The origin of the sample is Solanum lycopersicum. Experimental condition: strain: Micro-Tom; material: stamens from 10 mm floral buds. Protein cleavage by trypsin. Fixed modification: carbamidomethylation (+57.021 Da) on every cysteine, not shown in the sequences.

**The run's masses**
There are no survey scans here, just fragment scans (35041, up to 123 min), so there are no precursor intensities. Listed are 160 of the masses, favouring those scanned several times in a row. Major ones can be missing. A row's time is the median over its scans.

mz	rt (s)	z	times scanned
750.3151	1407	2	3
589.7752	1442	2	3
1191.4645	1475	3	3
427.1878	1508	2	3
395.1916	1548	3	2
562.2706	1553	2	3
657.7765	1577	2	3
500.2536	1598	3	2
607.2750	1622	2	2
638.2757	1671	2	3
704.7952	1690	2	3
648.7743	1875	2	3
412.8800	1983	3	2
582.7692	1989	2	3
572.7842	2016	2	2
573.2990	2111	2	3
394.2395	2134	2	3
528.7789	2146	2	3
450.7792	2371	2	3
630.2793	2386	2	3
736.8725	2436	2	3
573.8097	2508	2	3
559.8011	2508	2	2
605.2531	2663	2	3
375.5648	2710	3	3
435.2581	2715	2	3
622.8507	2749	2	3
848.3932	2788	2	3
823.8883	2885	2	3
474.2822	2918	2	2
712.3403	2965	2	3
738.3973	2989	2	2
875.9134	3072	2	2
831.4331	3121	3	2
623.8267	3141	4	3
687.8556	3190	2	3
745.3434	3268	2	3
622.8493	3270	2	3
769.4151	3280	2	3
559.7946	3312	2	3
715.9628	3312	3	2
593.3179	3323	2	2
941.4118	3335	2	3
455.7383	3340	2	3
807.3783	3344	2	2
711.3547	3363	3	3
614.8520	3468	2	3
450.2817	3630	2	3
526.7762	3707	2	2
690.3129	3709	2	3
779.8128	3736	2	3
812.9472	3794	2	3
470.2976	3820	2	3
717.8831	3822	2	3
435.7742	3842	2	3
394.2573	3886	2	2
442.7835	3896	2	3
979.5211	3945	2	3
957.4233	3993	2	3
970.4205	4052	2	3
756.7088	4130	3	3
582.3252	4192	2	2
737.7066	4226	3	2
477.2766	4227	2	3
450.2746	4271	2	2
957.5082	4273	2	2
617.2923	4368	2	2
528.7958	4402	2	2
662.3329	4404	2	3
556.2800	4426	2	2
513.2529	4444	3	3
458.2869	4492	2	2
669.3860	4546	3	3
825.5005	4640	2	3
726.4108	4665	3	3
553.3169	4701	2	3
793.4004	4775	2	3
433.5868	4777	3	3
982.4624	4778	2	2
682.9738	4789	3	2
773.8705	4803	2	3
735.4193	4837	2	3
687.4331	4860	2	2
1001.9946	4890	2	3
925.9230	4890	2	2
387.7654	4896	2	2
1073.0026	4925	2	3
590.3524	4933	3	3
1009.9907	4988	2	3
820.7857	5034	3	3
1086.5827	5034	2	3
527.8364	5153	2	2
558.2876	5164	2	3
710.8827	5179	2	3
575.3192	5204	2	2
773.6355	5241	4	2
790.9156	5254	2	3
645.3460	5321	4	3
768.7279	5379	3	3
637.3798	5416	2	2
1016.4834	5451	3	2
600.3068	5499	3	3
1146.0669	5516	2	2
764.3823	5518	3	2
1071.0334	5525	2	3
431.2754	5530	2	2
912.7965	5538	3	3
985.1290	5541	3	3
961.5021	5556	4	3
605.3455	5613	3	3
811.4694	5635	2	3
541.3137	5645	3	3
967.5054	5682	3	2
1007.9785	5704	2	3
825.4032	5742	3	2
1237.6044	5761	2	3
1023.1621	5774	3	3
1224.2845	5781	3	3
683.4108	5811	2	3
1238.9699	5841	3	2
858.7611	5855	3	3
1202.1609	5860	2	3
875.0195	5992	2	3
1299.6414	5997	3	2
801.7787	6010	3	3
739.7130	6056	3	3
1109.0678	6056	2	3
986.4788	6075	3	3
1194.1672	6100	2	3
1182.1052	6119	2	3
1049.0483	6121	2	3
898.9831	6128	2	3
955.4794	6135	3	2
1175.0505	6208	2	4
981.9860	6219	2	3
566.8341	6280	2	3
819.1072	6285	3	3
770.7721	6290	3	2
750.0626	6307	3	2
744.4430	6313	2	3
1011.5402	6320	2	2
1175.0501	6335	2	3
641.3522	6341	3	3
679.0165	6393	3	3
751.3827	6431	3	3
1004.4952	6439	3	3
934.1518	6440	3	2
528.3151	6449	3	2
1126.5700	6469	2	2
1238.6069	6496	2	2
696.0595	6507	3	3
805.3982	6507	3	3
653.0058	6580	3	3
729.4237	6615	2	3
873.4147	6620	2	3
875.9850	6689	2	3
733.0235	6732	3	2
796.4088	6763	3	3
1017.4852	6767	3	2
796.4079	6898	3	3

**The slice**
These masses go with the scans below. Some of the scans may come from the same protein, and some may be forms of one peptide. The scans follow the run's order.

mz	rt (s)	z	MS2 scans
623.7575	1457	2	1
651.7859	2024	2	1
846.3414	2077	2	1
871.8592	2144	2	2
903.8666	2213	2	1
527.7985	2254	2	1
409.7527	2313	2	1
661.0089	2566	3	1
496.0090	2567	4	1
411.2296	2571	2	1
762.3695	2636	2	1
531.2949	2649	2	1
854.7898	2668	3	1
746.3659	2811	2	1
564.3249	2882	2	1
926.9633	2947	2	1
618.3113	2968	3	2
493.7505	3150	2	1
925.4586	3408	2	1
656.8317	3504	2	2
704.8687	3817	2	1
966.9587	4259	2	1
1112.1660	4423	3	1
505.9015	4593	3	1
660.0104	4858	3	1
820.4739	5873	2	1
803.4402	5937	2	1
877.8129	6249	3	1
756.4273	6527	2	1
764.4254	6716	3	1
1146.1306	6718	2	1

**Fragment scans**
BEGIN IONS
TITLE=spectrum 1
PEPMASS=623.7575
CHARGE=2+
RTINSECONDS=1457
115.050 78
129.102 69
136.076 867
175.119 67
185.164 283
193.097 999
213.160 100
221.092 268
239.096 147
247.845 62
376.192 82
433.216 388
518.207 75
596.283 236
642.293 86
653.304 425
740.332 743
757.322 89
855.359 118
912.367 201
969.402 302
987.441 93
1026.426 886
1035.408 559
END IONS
Top candidate: GYGGGDSGYGGGSR, confident, 99%
From: CCHC-type domain-containing protein (A0A3Q7EUI8)
Peak labels:
115.050: int GG
136.076: imm Y
175.119: y1
193.097: a2
221.092: b2
376.192: y4
433.216: y5
596.283: y6
653.304: y7
740.332: y8
855.359: y9
912.367: y10
969.402: y11
1026.426: y12

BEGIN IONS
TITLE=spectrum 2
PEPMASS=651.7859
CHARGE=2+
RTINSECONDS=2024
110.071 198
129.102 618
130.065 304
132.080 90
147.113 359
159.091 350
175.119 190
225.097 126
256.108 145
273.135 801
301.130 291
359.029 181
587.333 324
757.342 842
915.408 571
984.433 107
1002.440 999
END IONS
Top candidate: NWSGTPNNPCR, probable, 90%
From: Transmembrane 9 superfamily member (A0A3Q7GYM5)
Peak labels:
159.091: imm W
175.119: y1
273.135: a2
301.130: b2
757.342: y6
915.408: y8
984.433: y9-H2O
1002.440: y9

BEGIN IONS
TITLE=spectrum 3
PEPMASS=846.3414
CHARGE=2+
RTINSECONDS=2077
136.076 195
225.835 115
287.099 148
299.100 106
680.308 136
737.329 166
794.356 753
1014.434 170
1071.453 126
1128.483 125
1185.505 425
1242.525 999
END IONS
Top candidate: DGGGYGGGGGYGGGGGYGGGR, probable, 90%
From: CCHC-type domain-containing protein (A0A3Q7EUI8)
Peak labels:
136.076: imm Y
287.099: b4
680.308: y8
737.329: y9
794.356: y10
1014.434: y12
1071.453: y13
1128.483: y14
1185.505: y15
1242.525: y16

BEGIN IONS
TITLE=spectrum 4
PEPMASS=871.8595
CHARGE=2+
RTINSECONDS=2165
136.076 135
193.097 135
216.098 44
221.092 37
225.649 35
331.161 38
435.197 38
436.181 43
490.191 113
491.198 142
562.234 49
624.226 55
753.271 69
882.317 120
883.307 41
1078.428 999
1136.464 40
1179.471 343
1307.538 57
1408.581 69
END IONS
Top candidate: no confident match

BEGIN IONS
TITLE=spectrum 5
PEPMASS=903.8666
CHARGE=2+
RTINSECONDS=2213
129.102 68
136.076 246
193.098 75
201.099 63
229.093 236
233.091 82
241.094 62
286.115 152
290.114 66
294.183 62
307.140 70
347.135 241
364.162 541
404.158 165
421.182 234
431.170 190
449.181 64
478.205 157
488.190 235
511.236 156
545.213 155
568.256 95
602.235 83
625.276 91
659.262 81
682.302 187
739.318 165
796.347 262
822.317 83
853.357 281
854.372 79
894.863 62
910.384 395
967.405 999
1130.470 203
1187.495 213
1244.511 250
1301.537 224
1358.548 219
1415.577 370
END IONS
Top candidate: GGGGYGGGGGYGGGGGGGGGCFK, confident, 99%
From: CCHC-type domain-containing protein (A0A3Q7EUI8)
Peak labels:
129.102: y1-H2O
136.076: imm Y
201.099: a4
229.093: b4
294.183: y2
421.182: a6
431.170: b6-H2O
449.181: b6
488.190: b7-H2O
511.236: y4
545.213: b8-H2O
568.256: y5
602.235: b9-H2O
625.276: y6
659.262: b10-H2O
682.302: y7
739.318: y8
796.347: y9
822.317: b11-H2O
853.357: y10
894.863: prec-H2O++
910.384: y11
967.405: y12
1130.470: y13
1187.495: y14
1244.511: y15
1301.537: y16
1358.548: y17
1415.577: y18

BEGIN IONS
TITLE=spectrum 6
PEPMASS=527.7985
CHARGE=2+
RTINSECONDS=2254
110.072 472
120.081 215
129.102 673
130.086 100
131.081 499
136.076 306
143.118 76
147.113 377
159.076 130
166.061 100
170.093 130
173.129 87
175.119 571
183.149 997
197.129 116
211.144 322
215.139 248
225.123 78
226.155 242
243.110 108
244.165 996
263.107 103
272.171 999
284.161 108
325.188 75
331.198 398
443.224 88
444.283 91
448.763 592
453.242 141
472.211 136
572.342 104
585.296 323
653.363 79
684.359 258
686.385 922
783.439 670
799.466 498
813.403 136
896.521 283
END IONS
Top candidate: SAPINQISPK, confident, 99%
From: HotDog ACOT-type domain-containing protein (LOC101268358, A0A3Q7J5X0)
Peak labels:
129.102: y1-H2O
130.086: y1-NH3
131.081: a2
147.113: y1
159.076: b2
226.155: y2-H2O
244.165: y2
325.188: int PIN
331.198: y3
443.224: int NQIS
444.283: y4
448.763: y8++
453.242: int PINQ
572.342: y5
653.363: int PINQIS
686.385: y6
799.466: y7
896.521: y8
Apparently also in the isolation window: ELEVIHCR/2 at m/z 528.27, with y1 175.119, y3 472.211, y4 585.296, y5 684.359, y6 813.403

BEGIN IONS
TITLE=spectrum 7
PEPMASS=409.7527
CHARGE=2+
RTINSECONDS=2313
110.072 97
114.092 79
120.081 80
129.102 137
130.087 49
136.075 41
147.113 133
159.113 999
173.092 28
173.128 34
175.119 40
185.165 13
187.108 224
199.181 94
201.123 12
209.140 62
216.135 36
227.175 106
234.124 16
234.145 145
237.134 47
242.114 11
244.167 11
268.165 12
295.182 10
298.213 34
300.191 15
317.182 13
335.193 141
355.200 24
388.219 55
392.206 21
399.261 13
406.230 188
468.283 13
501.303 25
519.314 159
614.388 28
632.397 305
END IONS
Top candidate: SVLLATSK, confident, 99%
From: Ribosomal eL28/Mak16 domain-containing protein (LOC101247801, A0A3Q7FVJ9)
Peak labels:
129.102: y1-H2O
130.087: y1-NH3
147.113: y1
159.113: a2
173.092: int AT
187.108: b2
199.181: int LL-CO
216.135: y2-H2O
227.175: int LL
234.145: y2
298.213: int LLA
300.191: b3
317.182: y3-H2O
335.193: y3
388.219: y4-H2O
399.261: int LLAT
406.230: y4
501.303: y5-H2O
519.314: y5
614.388: y6-H2O
632.397: y6

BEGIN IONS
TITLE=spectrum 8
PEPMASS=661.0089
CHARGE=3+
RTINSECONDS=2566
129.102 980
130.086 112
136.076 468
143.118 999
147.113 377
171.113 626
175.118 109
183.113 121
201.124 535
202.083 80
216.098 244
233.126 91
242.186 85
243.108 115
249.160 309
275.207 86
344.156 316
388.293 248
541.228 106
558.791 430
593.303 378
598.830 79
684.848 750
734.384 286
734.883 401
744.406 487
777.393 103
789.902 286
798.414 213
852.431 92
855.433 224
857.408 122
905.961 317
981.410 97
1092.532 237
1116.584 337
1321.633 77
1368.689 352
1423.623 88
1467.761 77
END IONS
Top candidate: AVTNQVGDNYYRPDLKK, confident, 99%
From: Ribosomal eL28/Mak16 domain-containing protein (LOC101247801, A0A3Q7FVJ9)
Peak labels:
129.102: y1-H2O
130.086: y1-NH3
136.076: imm Y
143.118: a2
147.113: y1
171.113: b2
183.113: int VT-H2O
201.124: int VT
216.098: int TN
242.186: int LK
243.108: int NQ
275.207: y2
344.156: int TNQ
388.293: y3
598.830: y9++
684.848: y11++
734.384: y12++
734.883: y12++ isotope
789.902: y13-NH3++
798.414: y13++
855.433: y14++
905.961: y15++
1368.689: y11
1467.761: y12

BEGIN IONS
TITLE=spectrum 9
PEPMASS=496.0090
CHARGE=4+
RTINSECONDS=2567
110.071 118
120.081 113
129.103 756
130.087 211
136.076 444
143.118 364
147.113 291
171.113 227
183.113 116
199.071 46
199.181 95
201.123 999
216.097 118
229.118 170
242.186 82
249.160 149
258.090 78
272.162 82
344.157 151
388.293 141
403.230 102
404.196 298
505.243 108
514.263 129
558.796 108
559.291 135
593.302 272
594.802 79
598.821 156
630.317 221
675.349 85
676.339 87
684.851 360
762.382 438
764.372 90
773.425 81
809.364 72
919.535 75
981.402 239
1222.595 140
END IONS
The same neutral mass as scan 8, at another charge and at about the same time. Recurring here: that scan's b2, y1, y3, y9++ and y11++.
Top candidate: AVTNQVGDNYYRPDLKK, confident, 99%
From: Ribosomal eL28/Mak16 domain-containing protein (LOC101247801, A0A3Q7FVJ9)
Peak labels:
129.103: y1-H2O
130.087: y1-NH3
136.076: imm Y
143.118: a2
147.113: y1
171.113: b2
272.162: b3
344.157: int TNQ
388.293: y3
514.263: b5
598.821: y9++
676.339: y11-NH3++
684.851: y11++
919.535: y7

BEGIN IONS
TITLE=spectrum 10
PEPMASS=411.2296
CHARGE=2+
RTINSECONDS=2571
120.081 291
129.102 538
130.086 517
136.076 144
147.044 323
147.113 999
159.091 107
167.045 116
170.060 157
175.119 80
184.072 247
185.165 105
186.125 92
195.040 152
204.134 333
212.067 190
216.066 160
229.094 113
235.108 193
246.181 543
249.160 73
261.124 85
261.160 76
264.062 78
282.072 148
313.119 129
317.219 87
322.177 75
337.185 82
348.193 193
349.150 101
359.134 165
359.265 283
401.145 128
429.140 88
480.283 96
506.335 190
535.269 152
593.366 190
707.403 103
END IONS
Top candidate: NNSFLVK, confident, 99%
From: Ribosomal eL28/Mak16 domain-containing protein (LOC101247801, A0A3Q7FVJ9)
Peak labels:
120.081: imm F
129.102: y1-H2O
130.086: y1-NH3
147.113: y1
212.067: b2-NH3
229.094: b2
235.108: int SF
246.181: y2
261.160: int FL
348.193: int SFL
349.150: int NSF
359.265: y3
506.335: y4
593.366: y5
707.403: y6

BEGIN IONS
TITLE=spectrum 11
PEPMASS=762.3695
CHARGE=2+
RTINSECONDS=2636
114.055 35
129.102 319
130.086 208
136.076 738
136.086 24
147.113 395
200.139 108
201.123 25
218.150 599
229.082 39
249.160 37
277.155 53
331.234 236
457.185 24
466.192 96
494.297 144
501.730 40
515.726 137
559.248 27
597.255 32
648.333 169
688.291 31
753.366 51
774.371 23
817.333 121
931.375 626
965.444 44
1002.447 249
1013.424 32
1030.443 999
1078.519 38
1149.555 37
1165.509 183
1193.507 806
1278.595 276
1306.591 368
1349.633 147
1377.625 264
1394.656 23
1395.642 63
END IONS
Top candidate: [+42.0106]-ADSSREENVYLAK, confident, 99%
From: 14-3-3 protein 4 (TFT4, P42652)
Peak labels:
114.055: b1
129.102: y1-H2O
130.086: y1-NH3
136.076: imm Y
147.113: y1
200.139: y2-H2O
201.123: y2-NH3
218.150: y2
229.082: b2
249.160: int YL-CO
277.155: int YL
331.234: y3
457.185: b8-H2O++
466.192: b8++
494.297: y4
515.726: b9++
559.248: b5
597.255: b10++
648.333: y11++
688.291: b6
753.366: prec-H2O++
817.333: b7
931.375: b8
1002.447: a9
1013.424: b9-NH3
1030.443: b9
1165.509: a10
1193.507: b10
1278.595: a11
1306.591: b11
1349.633: a12
1377.625: b12

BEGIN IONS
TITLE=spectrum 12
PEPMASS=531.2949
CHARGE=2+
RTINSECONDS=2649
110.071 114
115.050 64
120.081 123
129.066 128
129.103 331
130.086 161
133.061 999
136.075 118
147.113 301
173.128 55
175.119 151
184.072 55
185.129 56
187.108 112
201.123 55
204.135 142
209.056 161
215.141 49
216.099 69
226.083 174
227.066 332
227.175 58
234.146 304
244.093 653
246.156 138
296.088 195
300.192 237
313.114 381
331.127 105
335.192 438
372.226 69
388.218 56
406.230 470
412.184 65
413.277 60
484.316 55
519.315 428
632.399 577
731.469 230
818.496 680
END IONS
Compared with scan 7, this peptide measures about 243.08 Da heavier. Shared peaks include that scan's y1, y2, y3, y4, y5 and y6.
Top candidate: DQSVLLATSK, confident, 99%
From: a variant or close relative of Ribosomal eL28/Mak16 domain-containing protein (LOC101247801, A0A3Q7FVJ9)
Peak labels:
129.103: y1-H2O
130.086: y1-NH3
147.113: y1
185.129: int LA
187.108: int SV
216.099: a2
226.083: b2-H2O
227.066: b2-NH3
227.175: int LL
234.146: y2
244.093: b2
300.192: int SVL
313.114: b3-H2O
331.127: b3
335.192: y3
388.218: y4-H2O
406.230: y4
412.184: b4-H2O
413.277: int SVLL
519.315: y5
632.399: y6
731.469: y7
818.496: y8

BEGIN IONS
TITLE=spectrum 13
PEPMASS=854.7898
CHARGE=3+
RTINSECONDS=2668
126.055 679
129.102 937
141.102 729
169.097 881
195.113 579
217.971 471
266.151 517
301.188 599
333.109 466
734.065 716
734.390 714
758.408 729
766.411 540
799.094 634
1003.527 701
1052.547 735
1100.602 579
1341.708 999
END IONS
Top candidate: not identified

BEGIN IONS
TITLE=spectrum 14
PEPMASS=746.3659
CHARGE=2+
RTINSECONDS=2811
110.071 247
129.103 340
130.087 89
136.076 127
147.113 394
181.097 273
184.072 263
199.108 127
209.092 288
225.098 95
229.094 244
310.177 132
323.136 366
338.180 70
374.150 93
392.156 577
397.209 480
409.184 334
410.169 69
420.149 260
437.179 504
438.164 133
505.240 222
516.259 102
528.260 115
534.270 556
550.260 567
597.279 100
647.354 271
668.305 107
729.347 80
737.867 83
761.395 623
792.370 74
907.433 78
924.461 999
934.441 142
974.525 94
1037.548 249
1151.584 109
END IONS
Top candidate: EPNNLYNLHSYK, confident, 99%
From: Ribosomal eL28/Mak16 domain-containing protein (LOC101247801, A0A3Q7FVJ9)
Peak labels:
110.071: imm H
129.103: y1-H2O
130.087: y1-NH3
136.076: imm Y
147.113: y1
199.108: a2
209.092: b2-H2O
225.098: int HS
229.094: int NN
310.177: y2
323.136: b3-H2O
397.209: y3
437.179: b4-H2O
438.164: b4-NH3
505.240: int NNLY
516.259: y4-H2O
528.260: int YNLH
534.270: y4
550.260: b5-H2O
647.354: y5
761.395: y6
907.433: y7-NH3
924.461: y7
1037.548: y8
1151.584: y9

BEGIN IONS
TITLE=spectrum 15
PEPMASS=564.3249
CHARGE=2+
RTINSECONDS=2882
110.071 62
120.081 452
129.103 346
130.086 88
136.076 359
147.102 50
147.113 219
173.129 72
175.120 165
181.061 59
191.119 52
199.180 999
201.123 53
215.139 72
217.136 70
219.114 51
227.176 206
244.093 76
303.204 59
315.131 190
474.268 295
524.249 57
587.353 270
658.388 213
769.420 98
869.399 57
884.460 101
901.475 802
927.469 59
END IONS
Top candidate: LIDQALGNGVK, confident, 99%
From: Uncharacterized protein (LOC101257160, A0A3Q7GE81)
Peak labels:
129.103: y1-H2O
130.086: y1-NH3
147.113: y1
199.180: a2
227.176: b2
244.093: int DQ
303.204: y3
315.131: int DQA
474.268: y5
587.353: y6
658.388: y7
769.420: y8-NH3
901.475: y9

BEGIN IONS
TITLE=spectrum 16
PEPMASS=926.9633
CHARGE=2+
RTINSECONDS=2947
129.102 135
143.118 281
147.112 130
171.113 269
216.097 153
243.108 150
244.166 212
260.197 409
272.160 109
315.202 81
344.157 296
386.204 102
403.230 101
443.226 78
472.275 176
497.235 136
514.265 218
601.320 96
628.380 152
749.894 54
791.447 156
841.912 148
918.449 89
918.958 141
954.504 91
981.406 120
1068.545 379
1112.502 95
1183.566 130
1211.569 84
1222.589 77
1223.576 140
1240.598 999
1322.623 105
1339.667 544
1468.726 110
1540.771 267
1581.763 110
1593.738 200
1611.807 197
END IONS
Compared with scan 8, the neutral mass is about 128.09 Da lighter. Recurring here: that scan's b2 and y1. Shifted by that mass, divided by the ion's charge: scan 8's y3 to 260.197 (y2 here), y11 to 1240.598 (y10 here), y12 to 1339.667 (y11 here), y15++ to 841.912 (y14++ here).
Top candidate: AVTNQVGDNYYRPDLK, confident, 99%
From: Ribosomal eL28/Mak16 domain-containing protein (LOC101247801, A0A3Q7FVJ9)
Peak labels:
129.102: y1-H2O
143.118: a2
147.112: y1
171.113: b2
216.097: int TN
243.108: int NQ
244.166: a3
260.197: y2
272.160: b3
344.157: int TNQ
386.204: b4
443.226: int VTNQ
472.275: y4
497.235: b5-NH3
514.265: b5
628.380: y5
791.447: y6
841.912: y14++
918.449: prec-NH3++
918.958: prec-NH3++ isotope
954.504: y7
1068.545: y8
1183.566: y9
1222.589: y10-H2O
1223.576: y10-NH3
1240.598: y10
1322.623: y11-NH3
1339.667: y11
1581.763: y13
1593.738: b14

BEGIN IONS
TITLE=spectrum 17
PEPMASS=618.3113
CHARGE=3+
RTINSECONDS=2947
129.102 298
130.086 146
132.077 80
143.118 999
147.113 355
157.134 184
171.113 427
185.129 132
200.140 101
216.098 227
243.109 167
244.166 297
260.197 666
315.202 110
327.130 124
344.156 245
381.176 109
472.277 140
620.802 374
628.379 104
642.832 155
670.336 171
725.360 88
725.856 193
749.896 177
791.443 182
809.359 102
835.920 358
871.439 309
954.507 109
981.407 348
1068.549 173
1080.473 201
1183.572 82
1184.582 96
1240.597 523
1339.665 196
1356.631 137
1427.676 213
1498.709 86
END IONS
The same neutral mass as scan 16, in a different charge state and at about the same time. The peaks in common include scan 16's y4, y5, y6, y7, y8, y9, y10 and y11.
Top candidate: AVTNQVGDNYYRPDLK, confident, 99%
From: Ribosomal eL28/Mak16 domain-containing protein (LOC101247801, A0A3Q7FVJ9)
Peak labels:
129.102: y1-H2O
130.086: y1-NH3
143.118: a2
147.113: y1
171.113: b2
216.098: int TN
243.109: int NQ
244.166: a3
260.197: y2
344.156: int TNQ
472.277: y4
620.802: y10++
628.379: y5
670.336: y11++
725.360: y12-H2O++
725.856: y12-NH3++
791.443: y6
954.507: y7
1068.549: y8
1183.572: y9
1184.582: y9 isotope
1240.597: y10
1339.665: y11

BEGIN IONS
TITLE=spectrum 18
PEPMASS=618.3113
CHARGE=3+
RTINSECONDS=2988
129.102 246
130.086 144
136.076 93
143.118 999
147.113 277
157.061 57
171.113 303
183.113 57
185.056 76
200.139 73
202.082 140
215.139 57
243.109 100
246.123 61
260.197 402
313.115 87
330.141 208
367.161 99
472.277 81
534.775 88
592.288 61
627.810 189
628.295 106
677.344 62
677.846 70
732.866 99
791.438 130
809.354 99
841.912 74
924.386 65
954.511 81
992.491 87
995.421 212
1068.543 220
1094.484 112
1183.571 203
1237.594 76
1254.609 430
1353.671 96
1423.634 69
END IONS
Top candidate: AVSNQVADNYYRPDLK, confident, 99%
From: a variant or close relative of Ribosomal eL28/Mak16 domain-containing protein (LOC101247801, A0A3Q7FVJ9)
Peak labels:
129.102: y1-H2O
130.086: y1-NH3
136.076: imm Y
143.118: a2
147.113: y1
171.113: b2
202.082: int SN
243.109: int NQ
260.197: y2
330.141: int SNQ
472.277: y4
534.775: y8++
592.288: y9++
627.810: y10++
677.344: y11++
677.846: y11++ isotope
732.866: y12-NH3++
791.438: y6
841.912: y14++
954.511: y7
1068.543: y8
1183.571: y9
1237.594: y10-NH3
1254.609: y10
1353.671: y11

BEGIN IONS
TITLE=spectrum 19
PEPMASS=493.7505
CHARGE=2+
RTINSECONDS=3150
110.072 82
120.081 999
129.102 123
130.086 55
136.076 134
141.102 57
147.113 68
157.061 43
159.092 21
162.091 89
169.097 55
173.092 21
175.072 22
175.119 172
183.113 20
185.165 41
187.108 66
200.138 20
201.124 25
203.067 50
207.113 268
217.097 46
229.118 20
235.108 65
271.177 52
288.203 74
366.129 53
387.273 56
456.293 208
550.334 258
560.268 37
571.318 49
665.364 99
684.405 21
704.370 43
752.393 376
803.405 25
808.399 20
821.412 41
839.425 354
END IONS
Top candidate: FSSDYVLR, confident, 99%
From: HotDog ACOT-type domain-containing protein (LOC101268358, A0A3Q7J5X0)
Peak labels:
120.081: imm F
136.076: imm Y
157.061: int SS-H2O
175.072: int SS
175.119: y1
203.067: int SD
207.113: a2
217.097: b2-H2O
235.108: b2
271.177: y2-NH3
288.203: y2
366.129: int SDY
387.273: y3
550.334: y4
665.364: y5
752.393: y6
821.412: y7-H2O
839.425: y7

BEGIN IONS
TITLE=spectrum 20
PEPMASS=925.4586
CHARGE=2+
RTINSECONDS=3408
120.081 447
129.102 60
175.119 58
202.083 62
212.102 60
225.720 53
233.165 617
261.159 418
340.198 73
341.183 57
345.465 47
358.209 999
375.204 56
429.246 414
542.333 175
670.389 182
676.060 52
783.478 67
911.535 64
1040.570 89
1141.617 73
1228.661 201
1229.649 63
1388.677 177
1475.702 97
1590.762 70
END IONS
Top candidate: FINSCSTEQIQLAPNK, confident, 99%
From: COP9 signalosome complex subunit 3 (CSN3, A0A3Q7FDZ3)
Peak labels:
120.081: imm F
129.102: y1-H2O
202.083: int NS
212.102: int PN
233.165: a2
261.159: b2
340.198: y3-H2O
341.183: y3-NH3
358.209: y3
375.204: b3
429.246: y4
542.333: y5
670.389: y6
783.478: y7
911.535: y8
1040.570: y9
1141.617: y10
1228.661: y11
1388.677: y12
1475.702: y13

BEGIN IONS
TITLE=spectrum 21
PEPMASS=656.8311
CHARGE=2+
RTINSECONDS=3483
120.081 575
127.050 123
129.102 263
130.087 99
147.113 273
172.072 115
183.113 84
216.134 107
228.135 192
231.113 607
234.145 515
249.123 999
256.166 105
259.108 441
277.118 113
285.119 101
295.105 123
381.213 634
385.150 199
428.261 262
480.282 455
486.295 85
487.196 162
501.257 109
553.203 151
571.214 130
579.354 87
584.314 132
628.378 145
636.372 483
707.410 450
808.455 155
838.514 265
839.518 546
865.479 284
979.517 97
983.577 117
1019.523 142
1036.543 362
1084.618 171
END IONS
Top candidate: EFGNGTAGVVFSK, confident, 99%
From: Ribosomal eL28/Mak16 domain-containing protein (LOC101247801, A0A3Q7FVJ9)
Peak labels:
120.081: imm F
129.102: y1-H2O
130.087: y1-NH3
147.113: y1
172.072: int GN
216.134: y2-H2O
228.135: int AGV
234.145: y2
249.123: a2
256.166: int GVV
259.108: b2-H2O
277.118: b2
381.213: y3
480.282: y4
487.196: b5-H2O
579.354: y5
636.372: y6
707.410: y7
808.455: y8
865.479: y9
979.517: y10
1019.523: y11-NH3
1036.543: y11

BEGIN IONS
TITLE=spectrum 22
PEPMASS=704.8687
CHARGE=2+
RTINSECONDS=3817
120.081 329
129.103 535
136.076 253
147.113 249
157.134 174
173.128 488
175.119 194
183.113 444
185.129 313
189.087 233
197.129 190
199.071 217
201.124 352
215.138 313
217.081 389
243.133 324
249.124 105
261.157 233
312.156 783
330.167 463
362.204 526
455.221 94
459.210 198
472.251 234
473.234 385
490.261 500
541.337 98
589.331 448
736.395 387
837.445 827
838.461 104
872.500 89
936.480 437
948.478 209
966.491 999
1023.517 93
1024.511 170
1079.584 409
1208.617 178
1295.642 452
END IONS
Top candidate: ISELETFVQTNK, confident, 99%
From: COP9 signalosome complex subunit 3 (CSN3, A0A3Q7FDZ3)
Peak labels:
120.081: imm F
129.103: y1-H2O
147.113: y1
173.128: a2
183.113: b2-H2O
189.087: int SE-CO
199.071: int SE-H2O
201.124: b2
215.138: int EL-CO
217.081: int SE
243.133: int EL
249.124: int TF
261.157: y2
312.156: b3-H2O
330.167: b3
362.204: y3
459.210: int SELE
472.251: y4-H2O
473.234: y4-NH3
490.261: y4
589.331: y5
736.395: y6
837.445: y7
948.478: y8-H2O
966.491: y8
1079.584: y9
1208.617: y10
1295.642: y11

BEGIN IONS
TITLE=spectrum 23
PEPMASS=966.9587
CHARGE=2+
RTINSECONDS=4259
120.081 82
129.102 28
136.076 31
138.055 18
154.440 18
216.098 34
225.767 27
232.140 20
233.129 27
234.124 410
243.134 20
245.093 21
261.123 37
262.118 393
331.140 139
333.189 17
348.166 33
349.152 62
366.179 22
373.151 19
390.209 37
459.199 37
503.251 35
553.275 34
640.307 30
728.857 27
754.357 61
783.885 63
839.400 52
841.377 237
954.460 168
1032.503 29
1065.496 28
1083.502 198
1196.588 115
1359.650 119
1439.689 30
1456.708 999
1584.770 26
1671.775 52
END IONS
Top candidate: NFSQPYLELSNSYGTGR, confident, 99%
From: COP9 signalosome complex subunit 3 (CSN3, A0A3Q7FDZ3)
Peak labels:
120.081: imm F
136.076: imm Y
216.098: int SQ
232.140: y2
233.129: int PY-CO
234.124: a2
243.134: int LE
245.093: b2-NH3
261.123: int PY
262.118: b2
331.140: b3-H2O
333.189: y3
349.152: b3
390.209: y4
459.199: b4-H2O
503.251: int PYLE
553.275: y5
640.307: y6
728.857: y13++
754.357: y7
783.885: y14-H2O++
841.377: y8
954.460: y9
1065.496: y10-H2O
1083.502: y10
1196.588: y11
1359.650: y12
1439.689: y13-NH3
1456.708: y13
1584.770: y14
1671.775: y15

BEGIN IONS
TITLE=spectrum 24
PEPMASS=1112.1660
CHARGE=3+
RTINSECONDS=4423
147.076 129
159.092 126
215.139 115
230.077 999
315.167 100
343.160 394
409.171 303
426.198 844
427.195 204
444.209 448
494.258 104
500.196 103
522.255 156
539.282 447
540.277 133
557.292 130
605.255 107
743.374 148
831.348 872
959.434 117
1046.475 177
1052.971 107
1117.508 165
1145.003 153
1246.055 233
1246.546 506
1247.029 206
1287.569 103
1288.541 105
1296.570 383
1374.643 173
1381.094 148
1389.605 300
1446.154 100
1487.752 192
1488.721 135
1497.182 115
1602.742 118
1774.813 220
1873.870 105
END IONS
Top candidate: DNLTLWTSDNADDVGDDIKEASKPESGEGQQ, confident, 99%
From: 14-3-3 protein 4 (TFT4, P42652)
Peak labels:
147.076: y1
159.092: imm W
215.139: int LT
230.077: b2
315.167: a3
343.160: b3
426.198: b4-H2O
444.209: b4
500.196: int PESGE
539.282: b5-H2O
540.277: b5-NH3
557.292: b5
605.255: y6
743.374: b6
831.348: y8
959.434: y9
1046.475: b9
1117.508: y11
1145.003: b21++
1246.055: y24++
1246.546: y12
1287.569: y25-H2O++
1296.570: y25++
1374.643: y13
1381.094: y26-NH3++
1389.605: y26++
1446.154: y27++
1487.752: y14
1602.742: y15
1774.813: y17
1873.870: y18

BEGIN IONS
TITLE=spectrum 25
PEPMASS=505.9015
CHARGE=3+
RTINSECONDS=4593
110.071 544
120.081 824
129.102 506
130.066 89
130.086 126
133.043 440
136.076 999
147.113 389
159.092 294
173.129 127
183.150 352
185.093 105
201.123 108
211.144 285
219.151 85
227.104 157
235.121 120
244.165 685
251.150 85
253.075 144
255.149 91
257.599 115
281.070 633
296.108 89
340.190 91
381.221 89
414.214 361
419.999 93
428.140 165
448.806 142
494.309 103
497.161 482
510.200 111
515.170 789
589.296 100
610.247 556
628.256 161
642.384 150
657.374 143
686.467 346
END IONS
Top candidate: no reliable match

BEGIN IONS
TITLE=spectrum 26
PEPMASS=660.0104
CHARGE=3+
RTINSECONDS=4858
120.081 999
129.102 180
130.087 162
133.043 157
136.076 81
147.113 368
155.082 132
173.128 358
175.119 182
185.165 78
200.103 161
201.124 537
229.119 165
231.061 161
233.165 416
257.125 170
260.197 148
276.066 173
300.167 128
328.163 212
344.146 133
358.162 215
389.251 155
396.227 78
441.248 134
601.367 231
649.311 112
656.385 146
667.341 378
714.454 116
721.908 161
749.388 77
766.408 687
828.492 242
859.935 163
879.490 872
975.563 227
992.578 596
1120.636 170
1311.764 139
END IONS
Top candidate: IFCDMPALADRDSILIK, probable, 90%
From: HotDog ACOT-type domain-containing protein (LOC101268358, A0A3Q7J5X0)
Peak labels:
120.081: imm F
129.102: y1-H2O
130.087: y1-NH3
133.043: imm C(cam)
147.113: y1
233.165: a2
260.197: y2
656.385: y12++
721.908: y13++
1311.764: y12

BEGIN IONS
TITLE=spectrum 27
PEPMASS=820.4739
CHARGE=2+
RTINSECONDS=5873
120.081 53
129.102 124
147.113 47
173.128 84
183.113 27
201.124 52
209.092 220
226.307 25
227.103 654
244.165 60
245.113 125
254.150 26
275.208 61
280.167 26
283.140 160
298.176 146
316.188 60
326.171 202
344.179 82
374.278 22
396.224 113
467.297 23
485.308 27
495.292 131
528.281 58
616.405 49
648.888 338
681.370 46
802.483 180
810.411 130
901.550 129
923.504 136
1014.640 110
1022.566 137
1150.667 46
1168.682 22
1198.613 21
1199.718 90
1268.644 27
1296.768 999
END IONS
Top candidate: [+42.0106]-TTVPGQLVWEIVKK, confident, 99%
From: Ribosomal eL28/Mak16 domain-containing protein (LOC101247801, A0A3Q7FVJ9)
Peak labels:
129.102: y1-H2O
147.113: y1
173.128: int TV-CO
183.113: int TV-H2O
201.124: int TV
227.103: b2-H2O
245.113: b2
254.150: int VPG
275.208: y2
280.167: int TVP-H2O
283.140: int PGQ
298.176: int TVP
316.188: a3
326.171: b3-H2O
344.179: b3
374.278: y3
396.224: int PGQL
495.292: int PGQLV
528.281: int LVWE
616.405: y5
648.888: y11++
681.370: int PGQLVW
802.483: y6
901.550: y7
1014.640: y8
1199.718: y10
1296.768: y11

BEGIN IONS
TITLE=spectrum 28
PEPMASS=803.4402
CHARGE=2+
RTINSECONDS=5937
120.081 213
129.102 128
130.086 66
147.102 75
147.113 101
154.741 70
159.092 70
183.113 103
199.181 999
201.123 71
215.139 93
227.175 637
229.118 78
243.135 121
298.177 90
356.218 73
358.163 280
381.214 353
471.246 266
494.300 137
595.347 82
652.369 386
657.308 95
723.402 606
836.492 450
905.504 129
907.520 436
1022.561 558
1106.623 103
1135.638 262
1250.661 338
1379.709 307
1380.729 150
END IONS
Top candidate: LLEDLDALAGTISFK, confident, 99%
From: HotDog ACOT-type domain-containing protein (LOC101268358, A0A3Q7J5X0)
Peak labels:
120.081: imm F
129.102: y1-H2O
130.086: y1-NH3
147.113: y1
183.113: int IS-H2O
199.181: a2
201.123: int IS
215.139: int TI
227.175: b2
229.118: int DL
243.135: int LE
356.218: b3
358.163: int LED
381.214: y3
471.246: b4
494.300: y4
595.347: y5
652.369: y6
723.402: y7
836.492: y8
907.520: y9
1022.561: y10
1135.638: y11
1250.661: y12
1379.709: y13

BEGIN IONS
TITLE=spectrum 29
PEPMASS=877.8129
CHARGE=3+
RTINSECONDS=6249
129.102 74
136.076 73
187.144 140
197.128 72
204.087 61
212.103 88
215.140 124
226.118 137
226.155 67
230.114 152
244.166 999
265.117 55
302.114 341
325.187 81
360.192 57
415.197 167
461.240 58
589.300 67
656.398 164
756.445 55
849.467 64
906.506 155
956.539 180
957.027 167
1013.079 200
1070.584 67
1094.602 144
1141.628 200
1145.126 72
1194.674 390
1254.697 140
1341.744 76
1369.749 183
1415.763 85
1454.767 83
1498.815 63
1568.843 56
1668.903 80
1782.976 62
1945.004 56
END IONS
Top candidate: LTQTYLTLSLQDIANTVQLRDPK, confident, 99%
From: COP9 signalosome complex subunit 3 (CSN3, A0A3Q7FDZ3)
Peak labels:
129.102: y1-H2O
136.076: imm Y
187.144: a2
197.128: b2-H2O
212.103: int TQ-H2O
215.140: b2
226.155: y2-H2O
230.114: int TQ
244.166: y2
265.117: int TY
325.187: b3-H2O
589.300: b5-H2O
756.445: y6
849.467: y15++
956.539: y8
1013.079: y18++
1070.584: y9
1094.602: y19++
1141.628: y10
1145.126: y20++
1254.697: y11
1369.749: y12
Apparently also in the isolation window: DWIFPEQALPADLIK/2 at m/z 878.47, with b2 302.114, b3 415.197, y6 656.398, y11 1194.674, y12 1341.744

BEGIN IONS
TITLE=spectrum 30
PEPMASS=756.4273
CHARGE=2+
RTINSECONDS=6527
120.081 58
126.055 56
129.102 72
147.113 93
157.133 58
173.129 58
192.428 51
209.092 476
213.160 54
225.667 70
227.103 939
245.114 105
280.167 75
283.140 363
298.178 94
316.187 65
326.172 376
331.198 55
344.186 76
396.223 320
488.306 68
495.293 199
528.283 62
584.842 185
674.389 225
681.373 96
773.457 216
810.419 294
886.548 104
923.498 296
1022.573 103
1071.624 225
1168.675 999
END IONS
Against scan 27, the neutral mass is about 128.09 Da lighter. The peaks in common include that scan's b2, b3 and y1. Moved by the same mass: scan 27's y5 to 488.306 (y4 here), y6 to 674.389 (y5 here), y7 to 773.457 (y6 here), y8 to 886.548 (y7 here), y10 to 1071.624 (y9 here).
Top candidate: [+42.0106]-TTVPGQLVWEIVK, confident, 99%
From: Ribosomal eL28/Mak16 domain-containing protein (LOC101247801, A0A3Q7FVJ9)
Peak labels:
129.102: y1-H2O
147.113: y1
213.160: int LV
227.103: b2-H2O
245.114: b2
280.167: int TVP-H2O
283.140: int PGQ
298.178: int TVP
316.187: a3
326.172: b3-H2O
344.186: b3
396.223: int PGQL
488.306: y4
495.293: int PGQLV
528.283: int LVWE
584.842: y10++
674.389: y5
681.373: int PGQLVW
773.457: y6
886.548: y7
1071.624: y9
1168.675: y10

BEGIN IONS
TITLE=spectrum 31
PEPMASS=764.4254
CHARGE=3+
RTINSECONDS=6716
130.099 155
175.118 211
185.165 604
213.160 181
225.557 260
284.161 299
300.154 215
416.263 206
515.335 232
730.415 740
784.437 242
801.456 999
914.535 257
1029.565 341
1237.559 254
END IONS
Relative to scan 29, the neutral mass is about 340.16 Da lighter. Moved by the same mass: scan 29's y9 to 730.415 (y6 here), y10 to 801.456 (y7 here), y11 to 914.535 (y8 here), y12 to 1029.565 (y9 here).
Top candidate: LTQTYLTLSLQDIANTVQLR, probable, 90%
From: COP9 signalosome complex subunit 3 (CSN3, A0A3Q7FDZ3)
Peak labels:
175.118: y1
300.154: int DIA
416.263: y3
515.335: y4
730.415: y6
784.437: y7-NH3
801.456: y7
914.535: y8
1029.565: y9

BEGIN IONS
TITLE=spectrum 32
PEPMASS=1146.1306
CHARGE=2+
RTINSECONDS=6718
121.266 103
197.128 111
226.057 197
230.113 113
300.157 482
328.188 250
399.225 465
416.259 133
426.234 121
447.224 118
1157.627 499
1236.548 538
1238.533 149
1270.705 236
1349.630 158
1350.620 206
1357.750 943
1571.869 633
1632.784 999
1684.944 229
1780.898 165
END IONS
Top candidate: LTQTYLTLSLQDIANTVQLR, probable, 90%
From: COP9 signalosome complex subunit 3 (CSN3, A0A3Q7FDZ3)
Peak labels:
197.128: b2-H2O
230.113: int TQ
300.157: int DIA
416.259: y3
426.234: b4-H2O
1157.627: y10
1270.705: y11
1357.750: y12
1571.869: y14
1684.944: y15

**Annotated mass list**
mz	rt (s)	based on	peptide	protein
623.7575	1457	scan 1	GYGGGDSGYGGGSR	CCHC-type domain-containing protein (A0A3Q7EUI8)
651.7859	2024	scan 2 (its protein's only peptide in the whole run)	NWSGTPNNPCR	Transmembrane 9 superfamily member (A0A3Q7GYM5) (rests on one peptide)
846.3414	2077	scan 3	DGGGYGGGGGYGGGGGYGGGR	CCHC-type domain-containing protein (A0A3Q7EUI8)
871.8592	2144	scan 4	unknown	-
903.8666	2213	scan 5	GGGGYGGGGGYGGGGGGGGGCFK	CCHC-type domain-containing protein (A0A3Q7EUI8)
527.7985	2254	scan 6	SAPINQISPK	HotDog ACOT-type domain-containing protein (A0A3Q7J5X0)
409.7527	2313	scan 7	SVLLATSK	Ribosomal eL28/Mak16 domain-containing protein (A0A3Q7FVJ9)
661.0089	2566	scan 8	AVTNQVGDNYYRPDLKK	Ribosomal eL28/Mak16 domain-containing protein (A0A3Q7FVJ9)
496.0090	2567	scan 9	AVTNQVGDNYYRPDLKK	Ribosomal eL28/Mak16 domain-containing protein (A0A3Q7FVJ9)
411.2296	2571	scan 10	NNSFLVK	Ribosomal eL28/Mak16 domain-containing protein (A0A3Q7FVJ9)
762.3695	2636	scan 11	[+42.0106]-ADSSREENVYLAK	TFT4
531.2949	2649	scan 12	DQSVLLATSK	a variant or close relative of Ribosomal eL28/Mak16 domain-containing protein (A0A3Q7FVJ9)
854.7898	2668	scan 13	unknown	-
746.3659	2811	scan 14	EPNNLYNLHSYK	Ribosomal eL28/Mak16 domain-containing protein (A0A3Q7FVJ9)
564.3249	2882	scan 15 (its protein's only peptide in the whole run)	LIDQALGNGVK	Uncharacterized protein (A0A3Q7GE81) (rests on one peptide)
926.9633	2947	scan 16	AVTNQVGDNYYRPDLK	Ribosomal eL28/Mak16 domain-containing protein (A0A3Q7FVJ9)
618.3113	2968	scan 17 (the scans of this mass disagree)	AVTNQVGDNYYRPDLK	Ribosomal eL28/Mak16 domain-containing protein (A0A3Q7FVJ9)
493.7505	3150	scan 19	FSSDYVLR	HotDog ACOT-type domain-containing protein (A0A3Q7J5X0)
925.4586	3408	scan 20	FINSCSTEQIQLAPNK	CSN3
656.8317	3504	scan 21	EFGNGTAGVVFSK	Ribosomal eL28/Mak16 domain-containing protein (A0A3Q7FVJ9)
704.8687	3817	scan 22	ISELETFVQTNK	CSN3
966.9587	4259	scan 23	NFSQPYLELSNSYGTGR	CSN3
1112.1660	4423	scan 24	DNLTLWTSDNADDVGDDIKEASKPESGEGQQ	TFT4
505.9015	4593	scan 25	unknown	-
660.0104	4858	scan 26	IFCDMPALADRDSILIK	HotDog ACOT-type domain-containing protein (A0A3Q7J5X0)
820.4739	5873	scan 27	[+42.0106]-TTVPGQLVWEIVKK	Ribosomal eL28/Mak16 domain-containing protein (A0A3Q7FVJ9)
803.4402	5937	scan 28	LLEDLDALAGTISFK	HotDog ACOT-type domain-containing protein (A0A3Q7J5X0)
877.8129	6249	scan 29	LTQTYLTLSLQDIANTVQLRDPK	CSN3
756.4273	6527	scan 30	[+42.0106]-TTVPGQLVWEIVK	Ribosomal eL28/Mak16 domain-containing protein (A0A3Q7FVJ9)
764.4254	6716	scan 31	LTQTYLTLSLQDIANTVQLR	CSN3
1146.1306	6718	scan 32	LTQTYLTLSLQDIANTVQLR	CSN3

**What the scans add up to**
- Scans 1, 3 and 5: 3 peptides of CCHC-type domain-containing protein (A0A3Q7EUI8). These scans cover residues 5-25 and 30-66 of its 168 residues.
- Scans 6, 19, 26 and 28: 4 peptides of HotDog ACOT-type domain-containing protein (LOC101268358, A0A3Q7J5X0). These scans cover residues 149-156, 171-185, 271-280 and 326-342 of its 489 residues.
- Scans 7, 8, 9, 10, 12, 14, 16, 17, 18, 21, 27 and 30: 10 peptides of Ribosomal eL28/Mak16 domain-containing protein (LOC101247801, A0A3Q7FVJ9) or of its close relatives.
- Scans 11 and 24: 2 peptides of 14-3-3 protein 4 (TFT4, P42652). These scans cover residues 2-14 and 230-260 of its 260 residues.
- Scans 20, 22, 23, 29, 31 and 32: 5 peptides of COP9 signalosome complex subunit 3 (CSN3, A0A3Q7FDZ3). These scans cover residues 89-104, 255-283 and 310-332 of its 428 residues.